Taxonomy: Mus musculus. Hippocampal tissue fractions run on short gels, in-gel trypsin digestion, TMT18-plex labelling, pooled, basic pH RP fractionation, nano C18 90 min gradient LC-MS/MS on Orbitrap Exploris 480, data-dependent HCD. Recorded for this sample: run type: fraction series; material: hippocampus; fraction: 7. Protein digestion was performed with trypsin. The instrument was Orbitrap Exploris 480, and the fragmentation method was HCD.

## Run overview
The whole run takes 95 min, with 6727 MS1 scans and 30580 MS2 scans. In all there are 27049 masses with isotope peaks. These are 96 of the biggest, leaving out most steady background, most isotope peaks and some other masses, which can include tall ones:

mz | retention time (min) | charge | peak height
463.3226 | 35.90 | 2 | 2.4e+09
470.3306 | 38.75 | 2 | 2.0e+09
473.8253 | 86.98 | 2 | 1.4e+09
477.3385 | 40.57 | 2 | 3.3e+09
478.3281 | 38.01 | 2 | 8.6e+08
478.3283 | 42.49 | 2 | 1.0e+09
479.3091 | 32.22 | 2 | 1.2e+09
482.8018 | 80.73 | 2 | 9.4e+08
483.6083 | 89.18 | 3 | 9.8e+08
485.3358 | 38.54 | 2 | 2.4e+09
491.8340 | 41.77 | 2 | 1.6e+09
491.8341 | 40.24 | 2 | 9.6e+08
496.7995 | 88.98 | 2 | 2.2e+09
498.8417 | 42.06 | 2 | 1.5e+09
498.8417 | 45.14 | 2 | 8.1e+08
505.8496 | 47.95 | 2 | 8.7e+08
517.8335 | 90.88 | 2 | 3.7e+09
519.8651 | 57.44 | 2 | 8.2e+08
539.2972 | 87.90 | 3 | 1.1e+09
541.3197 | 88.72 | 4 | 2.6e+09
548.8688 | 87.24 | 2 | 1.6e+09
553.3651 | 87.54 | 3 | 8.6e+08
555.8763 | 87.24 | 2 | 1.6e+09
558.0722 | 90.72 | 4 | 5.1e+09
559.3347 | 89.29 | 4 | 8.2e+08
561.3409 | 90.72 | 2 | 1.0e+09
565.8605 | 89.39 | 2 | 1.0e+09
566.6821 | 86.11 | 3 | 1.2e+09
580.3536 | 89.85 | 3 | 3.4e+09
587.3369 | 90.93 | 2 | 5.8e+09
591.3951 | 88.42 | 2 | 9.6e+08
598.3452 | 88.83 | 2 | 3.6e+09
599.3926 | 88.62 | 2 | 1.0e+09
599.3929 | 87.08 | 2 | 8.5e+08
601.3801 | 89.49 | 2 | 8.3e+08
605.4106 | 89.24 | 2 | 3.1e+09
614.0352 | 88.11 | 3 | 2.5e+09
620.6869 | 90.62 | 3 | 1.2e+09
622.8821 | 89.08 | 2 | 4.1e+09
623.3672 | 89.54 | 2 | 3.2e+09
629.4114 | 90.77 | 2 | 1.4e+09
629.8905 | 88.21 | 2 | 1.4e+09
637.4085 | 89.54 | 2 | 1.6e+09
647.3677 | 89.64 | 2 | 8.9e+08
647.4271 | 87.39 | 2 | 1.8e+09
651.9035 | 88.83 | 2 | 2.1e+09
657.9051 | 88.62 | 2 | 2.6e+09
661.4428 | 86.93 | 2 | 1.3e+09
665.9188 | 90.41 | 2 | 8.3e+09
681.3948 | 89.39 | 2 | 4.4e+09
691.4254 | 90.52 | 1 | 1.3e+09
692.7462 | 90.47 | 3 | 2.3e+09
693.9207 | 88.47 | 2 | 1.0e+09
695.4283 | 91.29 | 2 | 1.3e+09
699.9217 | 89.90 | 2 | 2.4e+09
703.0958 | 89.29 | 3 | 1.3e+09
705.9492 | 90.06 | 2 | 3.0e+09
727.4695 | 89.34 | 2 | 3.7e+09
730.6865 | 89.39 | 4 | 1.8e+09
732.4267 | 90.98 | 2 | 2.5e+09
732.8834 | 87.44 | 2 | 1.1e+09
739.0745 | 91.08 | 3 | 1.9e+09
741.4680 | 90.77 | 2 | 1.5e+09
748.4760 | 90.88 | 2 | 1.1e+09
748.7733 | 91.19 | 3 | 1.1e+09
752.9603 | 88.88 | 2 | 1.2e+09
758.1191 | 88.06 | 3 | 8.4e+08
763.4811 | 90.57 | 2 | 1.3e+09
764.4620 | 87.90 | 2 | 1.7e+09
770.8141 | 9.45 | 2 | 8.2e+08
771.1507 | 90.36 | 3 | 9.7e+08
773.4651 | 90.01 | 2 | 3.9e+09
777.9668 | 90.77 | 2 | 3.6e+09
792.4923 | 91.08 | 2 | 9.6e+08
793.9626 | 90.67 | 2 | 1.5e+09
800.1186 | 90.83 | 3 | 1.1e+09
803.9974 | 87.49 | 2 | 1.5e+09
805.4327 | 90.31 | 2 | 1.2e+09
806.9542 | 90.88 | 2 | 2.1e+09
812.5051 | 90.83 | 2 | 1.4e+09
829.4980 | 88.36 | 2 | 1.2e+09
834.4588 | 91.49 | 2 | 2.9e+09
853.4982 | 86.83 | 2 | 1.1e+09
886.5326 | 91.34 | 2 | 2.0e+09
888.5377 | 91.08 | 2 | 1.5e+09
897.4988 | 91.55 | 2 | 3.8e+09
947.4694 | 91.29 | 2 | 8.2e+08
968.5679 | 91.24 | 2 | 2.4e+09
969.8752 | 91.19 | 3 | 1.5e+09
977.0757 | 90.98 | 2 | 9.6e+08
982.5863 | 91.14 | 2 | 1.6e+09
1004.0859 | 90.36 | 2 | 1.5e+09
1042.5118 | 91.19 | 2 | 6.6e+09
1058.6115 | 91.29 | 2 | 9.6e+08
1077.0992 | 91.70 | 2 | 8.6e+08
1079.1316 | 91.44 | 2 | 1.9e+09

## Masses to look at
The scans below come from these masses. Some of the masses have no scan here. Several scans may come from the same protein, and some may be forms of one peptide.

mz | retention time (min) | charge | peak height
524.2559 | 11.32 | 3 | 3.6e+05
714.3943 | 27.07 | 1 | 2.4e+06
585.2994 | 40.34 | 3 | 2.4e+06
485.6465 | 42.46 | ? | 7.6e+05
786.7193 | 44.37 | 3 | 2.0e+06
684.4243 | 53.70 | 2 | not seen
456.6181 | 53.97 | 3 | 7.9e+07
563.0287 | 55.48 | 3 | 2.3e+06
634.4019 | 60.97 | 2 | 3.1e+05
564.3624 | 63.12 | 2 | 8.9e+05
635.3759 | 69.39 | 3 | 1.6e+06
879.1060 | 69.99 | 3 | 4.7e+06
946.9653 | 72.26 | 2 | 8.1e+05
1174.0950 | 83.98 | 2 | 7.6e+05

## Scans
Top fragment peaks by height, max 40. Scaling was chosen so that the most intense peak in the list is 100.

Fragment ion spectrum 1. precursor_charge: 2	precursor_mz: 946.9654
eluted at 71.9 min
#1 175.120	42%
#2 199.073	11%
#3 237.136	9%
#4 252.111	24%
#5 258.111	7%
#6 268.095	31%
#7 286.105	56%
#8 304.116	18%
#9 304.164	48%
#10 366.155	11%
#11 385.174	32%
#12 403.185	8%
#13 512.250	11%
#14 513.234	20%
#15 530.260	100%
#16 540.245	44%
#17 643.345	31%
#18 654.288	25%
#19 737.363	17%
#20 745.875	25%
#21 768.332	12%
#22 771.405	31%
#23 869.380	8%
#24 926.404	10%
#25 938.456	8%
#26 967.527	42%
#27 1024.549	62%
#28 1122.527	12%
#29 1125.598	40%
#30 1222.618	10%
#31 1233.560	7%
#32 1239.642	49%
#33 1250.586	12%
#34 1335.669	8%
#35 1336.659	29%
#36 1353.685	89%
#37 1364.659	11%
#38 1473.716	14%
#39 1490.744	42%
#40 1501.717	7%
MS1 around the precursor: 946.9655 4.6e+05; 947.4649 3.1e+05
Peptide candidates:
  [+42.0106]-SSSVHNNTGPVQLPEER | very strong
From: YjeF N-terminal domain-containing protein 3 (Yjefn3, F6W8I0)
Peaks accounted for: 530.260 y4; 1353.685 y12; 1024.549 y9; 286.105 b3-H2O; 1239.642 y11; 304.164 y2; 540.245 b5; 175.120 y1; 1490.744 y13; 967.527 y8; 1125.598 y10; 385.174 b4-H2O; 643.345 y5; 771.405 y6; 1336.659 y12-NH3; 745.875 y13++; 654.288 b6; 252.111 internal-HN; 513.234 y4-NH3; 304.116 b3; 737.363 y13-NH3++; 1473.716 y13-NH3; 1122.527 b11; 768.332 b7; 1250.586 b12; 366.155 internal-HNN; 512.250 y4-H2O; 199.073 b2-H2O; 1222.618 y11-NH3; 926.404 b9; 237.136 internal-VH; 403.185 b4; 938.456 precursor-NH3++; 869.380 b8; 1335.669 y12-H2O; 1233.560 b12-NH3

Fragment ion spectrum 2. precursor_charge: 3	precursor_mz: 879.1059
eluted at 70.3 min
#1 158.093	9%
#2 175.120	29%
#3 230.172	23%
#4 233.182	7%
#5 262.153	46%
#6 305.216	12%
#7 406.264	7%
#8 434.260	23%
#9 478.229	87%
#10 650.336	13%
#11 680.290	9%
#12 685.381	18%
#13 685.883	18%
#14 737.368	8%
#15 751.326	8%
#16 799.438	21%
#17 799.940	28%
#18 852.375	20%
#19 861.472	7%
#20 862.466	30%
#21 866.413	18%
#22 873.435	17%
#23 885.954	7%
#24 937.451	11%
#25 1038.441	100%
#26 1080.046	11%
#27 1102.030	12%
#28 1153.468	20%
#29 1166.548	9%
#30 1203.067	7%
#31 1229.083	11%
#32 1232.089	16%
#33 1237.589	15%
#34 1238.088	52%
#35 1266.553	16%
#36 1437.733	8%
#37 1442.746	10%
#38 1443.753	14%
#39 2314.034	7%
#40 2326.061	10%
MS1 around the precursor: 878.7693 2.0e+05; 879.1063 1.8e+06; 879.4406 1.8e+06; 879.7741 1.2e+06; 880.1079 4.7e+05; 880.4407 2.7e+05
Peptide candidates:
  [+304.2071]-ESESEAK[+304.2071]LDGETASDSESR | very strong
From: Phosphatidate cytidylyltransferase 2 (Cds2, Q99L43)
Peaks accounted for: 1038.441 y10; 478.229 y4; 262.153 y2; 175.120 y1; 799.940 b9++ isotope; 434.260 b1; 799.438 b9++; 1153.468 y11; 852.375 y8; 685.883 b7++ isotope; 685.381 b7++; 866.413 b5; 873.435 precursor-NH3+++; 1266.553 y12; 650.336 b3; 305.216 cleaved tag; 937.451 b6; 158.093 y1-NH3; 680.290 y6; 751.326 y7; 737.368 b4; 406.264 a1

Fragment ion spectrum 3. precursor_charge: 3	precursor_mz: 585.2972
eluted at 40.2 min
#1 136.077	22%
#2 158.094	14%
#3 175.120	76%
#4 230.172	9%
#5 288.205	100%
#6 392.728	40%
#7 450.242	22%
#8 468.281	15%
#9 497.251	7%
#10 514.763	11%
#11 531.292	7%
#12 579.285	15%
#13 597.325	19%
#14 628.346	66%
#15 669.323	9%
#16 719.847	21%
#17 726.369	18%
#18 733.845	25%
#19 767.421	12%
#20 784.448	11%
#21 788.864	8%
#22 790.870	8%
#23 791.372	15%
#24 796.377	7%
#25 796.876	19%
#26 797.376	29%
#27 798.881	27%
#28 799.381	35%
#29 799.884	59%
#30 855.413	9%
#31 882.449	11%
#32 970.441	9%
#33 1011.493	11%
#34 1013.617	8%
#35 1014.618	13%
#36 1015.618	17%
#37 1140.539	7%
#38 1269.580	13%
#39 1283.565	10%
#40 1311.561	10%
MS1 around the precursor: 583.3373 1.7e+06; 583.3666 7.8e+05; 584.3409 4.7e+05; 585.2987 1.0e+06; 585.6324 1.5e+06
Peptide candidates:
  [+304.2071]-YEEEDRPNEIR | very strong
From: CXADR-like membrane protein (Clmp, Q8R373)
Peaks accounted for: 288.205 y2; 175.120 y1; 628.346 y5; 392.728 y6++; 733.845 b9++; 450.242 y7++; 136.077 imm(Y); 597.325 b2; 726.369 b3; 579.285 y9++; 468.281 b1; 158.094 y1-NH3; 1269.580 y10-NH3; 767.421 y6-NH3; 784.448 y6; 882.449 y7-NH3; 514.763 y8++; 1011.493 y8-NH3; 970.441 b5; 855.413 b4; 669.323 b8++; 531.292 y4; 1140.539 y9-NH3; 497.251 internal-RPNE

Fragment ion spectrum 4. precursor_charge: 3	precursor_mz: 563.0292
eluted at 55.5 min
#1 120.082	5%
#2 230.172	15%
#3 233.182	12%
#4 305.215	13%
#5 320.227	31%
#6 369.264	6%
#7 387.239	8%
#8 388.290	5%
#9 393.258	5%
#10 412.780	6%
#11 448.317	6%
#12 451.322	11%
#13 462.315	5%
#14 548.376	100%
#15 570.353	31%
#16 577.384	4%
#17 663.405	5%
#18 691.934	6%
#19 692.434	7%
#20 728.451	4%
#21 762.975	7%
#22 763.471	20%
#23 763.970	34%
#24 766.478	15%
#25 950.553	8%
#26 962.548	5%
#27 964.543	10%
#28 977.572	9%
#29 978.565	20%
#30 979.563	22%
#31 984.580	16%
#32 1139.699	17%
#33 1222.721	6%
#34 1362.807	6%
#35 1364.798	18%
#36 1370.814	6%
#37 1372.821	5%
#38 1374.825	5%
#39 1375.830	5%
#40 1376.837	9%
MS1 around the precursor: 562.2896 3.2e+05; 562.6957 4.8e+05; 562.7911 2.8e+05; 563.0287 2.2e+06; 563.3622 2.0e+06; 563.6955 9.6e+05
Peptide candidates:
  [+304.2071]-K[+304.2071]SVTDPK[+304.2071] | very strong
From: Diacylglycerol kinase gamma (Dgkg, Q91WG7)
Peaks accounted for: 548.376 y2; 570.353 b5++; 1139.699 b5; 305.215 cleaved tag; 451.322 y1; 950.553 y6; 369.264 b1++; 412.780 b2++; 462.315 b3++; 663.405 y3

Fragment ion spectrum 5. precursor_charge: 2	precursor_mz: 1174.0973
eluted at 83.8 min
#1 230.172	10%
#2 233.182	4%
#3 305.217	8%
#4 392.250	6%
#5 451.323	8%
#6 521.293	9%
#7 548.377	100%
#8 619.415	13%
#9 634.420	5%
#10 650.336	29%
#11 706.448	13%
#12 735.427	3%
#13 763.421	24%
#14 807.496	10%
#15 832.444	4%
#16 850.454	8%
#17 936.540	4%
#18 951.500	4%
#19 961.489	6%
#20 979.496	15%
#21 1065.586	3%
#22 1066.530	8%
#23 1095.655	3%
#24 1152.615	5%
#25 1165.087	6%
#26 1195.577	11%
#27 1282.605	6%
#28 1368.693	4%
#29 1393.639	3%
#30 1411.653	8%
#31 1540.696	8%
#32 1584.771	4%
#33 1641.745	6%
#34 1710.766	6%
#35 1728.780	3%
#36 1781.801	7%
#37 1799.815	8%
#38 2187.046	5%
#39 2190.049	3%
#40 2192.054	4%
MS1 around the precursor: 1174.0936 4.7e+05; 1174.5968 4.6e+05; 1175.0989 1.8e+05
Peptide candidates:
  [+304.2071]-SEEISESESEETSAPK[+304.2071] | very strong
From: Atrophin-1 (Atn1, O35126)
Peaks accounted for: 548.377 y2; 650.336 b3; 763.421 b4; 979.496 b6; 706.448 y4; 619.415 y3; 1195.577 b8; 807.496 y5; 521.293 b2; 451.323 y1; 1540.696 b11; 1411.653 b10; 1066.530 b7; 850.454 b5; 1799.815 b14; 305.217 cleaved tag; 1781.801 b14-H2O; 961.489 b6-H2O; 1165.087 precursor-H2O++; 1282.605 b9; 1710.766 b13-H2O; 1641.745 b12; 392.250 b1; 1152.615 y8; 936.540 y6; 951.500 a6; 1584.771 y12; 1368.693 y10; 832.444 b5-H2O; 1728.780 b13; 1393.639 b10-H2O; 735.427 a4; 1065.586 y7

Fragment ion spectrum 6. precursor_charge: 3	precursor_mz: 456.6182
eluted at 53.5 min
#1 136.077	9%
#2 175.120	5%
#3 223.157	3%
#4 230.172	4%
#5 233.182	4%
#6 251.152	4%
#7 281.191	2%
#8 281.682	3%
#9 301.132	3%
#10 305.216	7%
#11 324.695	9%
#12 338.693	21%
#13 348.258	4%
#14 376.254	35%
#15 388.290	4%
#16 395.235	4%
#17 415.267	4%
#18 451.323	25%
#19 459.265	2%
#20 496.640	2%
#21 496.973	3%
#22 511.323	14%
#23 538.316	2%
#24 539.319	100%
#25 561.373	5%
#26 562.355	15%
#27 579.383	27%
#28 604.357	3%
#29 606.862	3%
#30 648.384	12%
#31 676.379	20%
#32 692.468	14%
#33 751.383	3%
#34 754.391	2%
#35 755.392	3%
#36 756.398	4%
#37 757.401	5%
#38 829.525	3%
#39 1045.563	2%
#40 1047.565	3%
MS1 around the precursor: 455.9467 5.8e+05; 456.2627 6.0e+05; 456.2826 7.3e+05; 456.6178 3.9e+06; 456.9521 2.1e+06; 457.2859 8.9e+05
Peptide candidates:
  [+304.2071]-AYHAGLK[+304.2071] | moderate
From: ATP-dependent DNA helicase Q5 (Recql5, Q8VID5), if the peptide is right
Peaks accounted for: 539.319 b2; 376.254 b1; 451.323 y1; 338.693 b3++; 676.379 b3; 692.468 y4; 511.323 a2; 648.384 a3; 136.077 imm(Y); 305.216 cleaved tag; 348.258 a1; 415.267 y5++; 301.132 internal-YH; 829.525 y5; 459.265 b6++

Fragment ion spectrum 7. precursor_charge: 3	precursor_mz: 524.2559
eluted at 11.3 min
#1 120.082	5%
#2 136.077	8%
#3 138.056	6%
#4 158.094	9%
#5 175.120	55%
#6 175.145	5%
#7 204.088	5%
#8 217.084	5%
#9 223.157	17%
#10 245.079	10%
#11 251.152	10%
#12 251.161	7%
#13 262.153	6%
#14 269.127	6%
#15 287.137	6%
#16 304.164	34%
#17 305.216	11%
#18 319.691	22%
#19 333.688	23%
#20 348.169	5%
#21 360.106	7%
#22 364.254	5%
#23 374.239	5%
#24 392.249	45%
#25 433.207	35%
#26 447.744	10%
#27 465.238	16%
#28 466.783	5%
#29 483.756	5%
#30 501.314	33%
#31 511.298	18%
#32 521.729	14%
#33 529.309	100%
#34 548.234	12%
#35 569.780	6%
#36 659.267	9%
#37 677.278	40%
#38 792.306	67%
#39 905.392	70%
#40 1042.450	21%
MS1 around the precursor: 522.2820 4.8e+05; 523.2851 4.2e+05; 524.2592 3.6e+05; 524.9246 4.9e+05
Peptide candidates:
  [+304.2071]-SHHLDEDEER | very strong
From: BTB/POZ domain-containing adapter for CUL3-mediated RhoA degradation protein 3 (Kctd10, Q922M3)
Peaks accounted for: 529.309 b2; 905.392 y7; 792.306 y6; 175.120 y1; 392.249 b1; 677.278 y5; 433.207 y3; 304.164 y2; 501.314 a2; 333.688 b3++; 1042.450 y8; 511.298 b2-H2O; 223.157 internal-HL-CO; 521.729 y8++; 548.234 y4; 305.216 cleaved tag; 251.152 internal-HL; 245.079 internal-DE; 447.744 b5++; 158.094 y1-NH3; 659.267 y5-H2O; 360.106 internal-DED; 287.137 y2-NH3; 569.780 b7++; 364.254 a1; 217.084 internal-DE-CO

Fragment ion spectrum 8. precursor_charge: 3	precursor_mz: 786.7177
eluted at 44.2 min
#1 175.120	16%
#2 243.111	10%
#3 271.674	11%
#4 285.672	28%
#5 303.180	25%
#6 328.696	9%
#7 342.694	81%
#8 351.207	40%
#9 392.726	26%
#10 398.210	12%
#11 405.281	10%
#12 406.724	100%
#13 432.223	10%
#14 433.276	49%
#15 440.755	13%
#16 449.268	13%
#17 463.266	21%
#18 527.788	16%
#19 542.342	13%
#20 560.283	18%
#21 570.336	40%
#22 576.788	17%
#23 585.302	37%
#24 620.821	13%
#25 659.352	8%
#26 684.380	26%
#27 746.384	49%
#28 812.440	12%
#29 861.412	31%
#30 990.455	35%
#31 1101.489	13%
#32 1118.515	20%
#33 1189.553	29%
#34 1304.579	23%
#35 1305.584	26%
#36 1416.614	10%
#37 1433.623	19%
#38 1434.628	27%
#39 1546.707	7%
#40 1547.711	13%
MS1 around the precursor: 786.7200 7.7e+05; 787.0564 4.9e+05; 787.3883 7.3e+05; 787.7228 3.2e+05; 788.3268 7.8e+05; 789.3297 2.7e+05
Peptide candidates:
  [+304.2071]-QHNQLEDAQEDSVQEGAR | very strong
From: Rootletin (Crocc, Q8CJ40)
Peaks accounted for: 406.724 b4++; 342.694 b3++; 433.276 b1; 746.384 y7; 570.336 b2; 585.302 b7++; 990.455 y9; 861.412 y8; 1189.553 y11; 285.672 b2++; 1434.628 y13 isotope; 684.380 b3; 1305.584 y12 isotope; 303.180 y3; 1304.579 y12; 463.266 b5++; 1118.515 y10; 1433.623 y13; 560.283 y5; 576.788 b7-NH3++; 175.120 y1; 527.788 b6++; 1101.489 y10-NH3; 542.342 a2; 620.821 b8++; 398.210 b4-NH3++; 812.440 b4; 432.223 y4; 243.111 internal-NQ; 405.281 a1; 659.352 y6; 1546.707 y14

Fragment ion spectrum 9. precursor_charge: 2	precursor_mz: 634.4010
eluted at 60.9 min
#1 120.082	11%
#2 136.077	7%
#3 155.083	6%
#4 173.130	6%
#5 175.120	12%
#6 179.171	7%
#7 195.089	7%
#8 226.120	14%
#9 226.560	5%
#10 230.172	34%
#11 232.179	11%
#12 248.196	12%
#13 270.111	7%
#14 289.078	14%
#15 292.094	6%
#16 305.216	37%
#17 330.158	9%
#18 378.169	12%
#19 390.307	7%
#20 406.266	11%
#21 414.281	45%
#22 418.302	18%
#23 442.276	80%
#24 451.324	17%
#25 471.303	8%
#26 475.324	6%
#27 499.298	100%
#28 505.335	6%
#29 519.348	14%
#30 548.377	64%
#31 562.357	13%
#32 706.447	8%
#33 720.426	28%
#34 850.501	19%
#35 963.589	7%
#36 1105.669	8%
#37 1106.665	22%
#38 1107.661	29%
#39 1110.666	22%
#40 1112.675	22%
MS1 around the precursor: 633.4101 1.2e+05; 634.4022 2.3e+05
Peptide candidates:
  [+304.2071]-LGSASPK[+304.2071] | moderate
From: Signal-induced proliferation-associated protein 1 (Sipa1, P46062), if the peptide is right
Peaks accounted for: 548.377 y2; 305.216 cleaved tag; 720.426 b5; 850.501 y6; 418.302 b1; 451.324 y1; 562.357 b3; 706.447 y4; 390.307 a1; 475.324 b2

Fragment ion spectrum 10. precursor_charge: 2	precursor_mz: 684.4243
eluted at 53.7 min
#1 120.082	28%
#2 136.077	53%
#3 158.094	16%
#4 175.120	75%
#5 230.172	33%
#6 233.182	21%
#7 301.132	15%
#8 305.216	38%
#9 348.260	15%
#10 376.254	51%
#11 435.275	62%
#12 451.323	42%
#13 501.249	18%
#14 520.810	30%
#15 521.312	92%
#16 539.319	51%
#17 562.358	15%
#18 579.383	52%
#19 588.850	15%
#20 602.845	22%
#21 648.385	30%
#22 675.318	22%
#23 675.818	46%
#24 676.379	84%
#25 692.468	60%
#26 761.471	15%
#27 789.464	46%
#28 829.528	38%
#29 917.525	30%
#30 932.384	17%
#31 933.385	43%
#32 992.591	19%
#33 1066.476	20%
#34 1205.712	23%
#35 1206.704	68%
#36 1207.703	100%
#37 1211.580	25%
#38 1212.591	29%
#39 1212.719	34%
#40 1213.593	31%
Peptide candidates:
  [+304.2071]-AYHAGLK[+304.2071] | strong
From: ATP-dependent DNA helicase Q5 (Recql5, Q8VID5)
Peaks accounted for: 521.312 b2-H2O; 676.379 b3; 692.468 y4; 136.077 imm(Y); 376.254 b1; 539.319 b2; 451.323 y1; 829.528 y5; 305.216 cleaved tag; 648.385 a3; 917.525 b6; 992.591 y6; 348.260 a1

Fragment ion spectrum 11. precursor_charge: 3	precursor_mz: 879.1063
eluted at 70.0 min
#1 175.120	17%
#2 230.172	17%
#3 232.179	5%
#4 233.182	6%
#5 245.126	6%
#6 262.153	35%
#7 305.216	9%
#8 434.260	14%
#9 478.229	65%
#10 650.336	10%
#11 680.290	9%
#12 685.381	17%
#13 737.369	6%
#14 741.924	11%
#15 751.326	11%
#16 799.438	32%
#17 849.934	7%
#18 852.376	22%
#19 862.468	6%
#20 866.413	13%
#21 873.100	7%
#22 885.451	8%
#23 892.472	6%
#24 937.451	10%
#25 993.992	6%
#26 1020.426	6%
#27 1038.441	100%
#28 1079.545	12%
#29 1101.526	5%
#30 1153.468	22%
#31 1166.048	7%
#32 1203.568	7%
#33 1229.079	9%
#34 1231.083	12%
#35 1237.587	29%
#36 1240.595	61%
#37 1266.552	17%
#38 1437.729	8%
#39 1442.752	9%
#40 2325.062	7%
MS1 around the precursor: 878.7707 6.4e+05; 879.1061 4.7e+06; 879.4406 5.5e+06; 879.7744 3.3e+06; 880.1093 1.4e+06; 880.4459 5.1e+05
The same precursor as scan 2 and at about the same time. Shared peaks include that scan's y2, y4, y6, y7, y8, y10, y11 and y12.
Peptide candidates:
  [+304.2071]-ESESEAK[+304.2071]LDGETASDSESR | very strong
From: Phosphatidate cytidylyltransferase 2 (Cds2, Q99L43)
Peaks accounted for: 1038.441 y10; 478.229 y4; 262.153 y2; 799.438 b9++; 852.376 y8; 1153.468 y11; 685.381 b7++; 1266.552 y12; 175.120 y1; 434.260 b1; 866.413 b5; 1079.545 b15++; 751.326 y7; 741.924 b8++; 650.336 b3; 937.451 b6; 680.290 y6; 305.216 cleaved tag; 885.451 y14++; 873.100 precursor-H2O+++; 849.934 y13++; 737.369 b4; 245.126 y2-NH3; 892.472 b11++; 1020.426 y10-H2O; 1101.526 y18++

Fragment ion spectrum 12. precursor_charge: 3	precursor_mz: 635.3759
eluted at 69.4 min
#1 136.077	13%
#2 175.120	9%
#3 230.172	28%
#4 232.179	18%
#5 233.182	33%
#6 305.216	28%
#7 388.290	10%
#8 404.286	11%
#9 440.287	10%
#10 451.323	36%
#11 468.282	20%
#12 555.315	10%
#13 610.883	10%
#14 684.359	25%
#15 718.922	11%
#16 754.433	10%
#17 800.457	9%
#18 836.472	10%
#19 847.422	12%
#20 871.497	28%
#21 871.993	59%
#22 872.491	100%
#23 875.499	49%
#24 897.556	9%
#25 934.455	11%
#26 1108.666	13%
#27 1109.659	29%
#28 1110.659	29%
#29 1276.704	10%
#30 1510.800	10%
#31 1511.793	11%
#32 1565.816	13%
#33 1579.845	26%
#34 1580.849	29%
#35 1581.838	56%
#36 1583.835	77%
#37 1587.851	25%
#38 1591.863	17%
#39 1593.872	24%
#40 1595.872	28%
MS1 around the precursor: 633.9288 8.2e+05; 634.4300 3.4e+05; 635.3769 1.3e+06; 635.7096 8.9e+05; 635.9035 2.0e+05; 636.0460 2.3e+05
Peptide candidates:
  [+304.2071]-YSEYSSK[+304.2071]K[+304.2071] | very strong
From: Diacylglycerol kinase gamma (Dgkg, Q91WG7)
Peaks accounted for: 451.323 y1; 305.216 cleaved tag; 684.359 b3; 468.282 b1; 136.077 imm(Y); 847.422 b4; 934.455 b5; 718.922 y7++; 555.315 b2; 440.287 a1; 610.883 y5++

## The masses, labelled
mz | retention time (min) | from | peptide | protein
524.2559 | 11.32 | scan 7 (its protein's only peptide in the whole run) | [+304.2071]-SHHLDEDEER | Kctd10 (rests on one peptide)
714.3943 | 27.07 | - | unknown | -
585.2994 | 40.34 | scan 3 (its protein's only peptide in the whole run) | [+304.2071]-YEEEDRPNEIR | Clmp (rests on one peptide)
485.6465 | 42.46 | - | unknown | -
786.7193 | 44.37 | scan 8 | [+304.2071]-QHNQLEDAQEDSVQEGAR | Crocc
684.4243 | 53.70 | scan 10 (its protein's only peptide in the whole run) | [+304.2071]-AYHAGLK[+304.2071] | Recql5 (rests on one peptide)
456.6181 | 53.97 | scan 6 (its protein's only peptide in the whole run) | [+304.2071]-AYHAGLK[+304.2071] (uncertain) | Recql5, if the peptide is right (rests on one peptide)
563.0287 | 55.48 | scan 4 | [+304.2071]-K[+304.2071]SVTDPK[+304.2071] | Dgkg
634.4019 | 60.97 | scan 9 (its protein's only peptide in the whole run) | [+304.2071]-LGSASPK[+304.2071] (uncertain) | Sipa1, if the peptide is right (rests on one peptide)
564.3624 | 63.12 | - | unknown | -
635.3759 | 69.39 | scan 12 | [+304.2071]-YSEYSSK[+304.2071]K[+304.2071] | Dgkg
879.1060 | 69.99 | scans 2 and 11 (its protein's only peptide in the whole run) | [+304.2071]-ESESEAK[+304.2071]LDGETASDSESR | Cds2 (rests on one peptide)
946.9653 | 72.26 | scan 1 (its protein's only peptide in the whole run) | [+42.0106]-SSSVHNNTGPVQLPEER | Yjefn3 (rests on one peptide)
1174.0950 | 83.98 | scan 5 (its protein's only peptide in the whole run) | [+304.2071]-SEEISESESEETSAPK[+304.2071] | Atn1 (rests on one peptide)

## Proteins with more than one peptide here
- Scans 4 and 12: 2 peptides of Diacylglycerol kinase gamma (Dgkg, Q91WG7). These scans cover residues 20-27 and 682-688 of its 788 residues.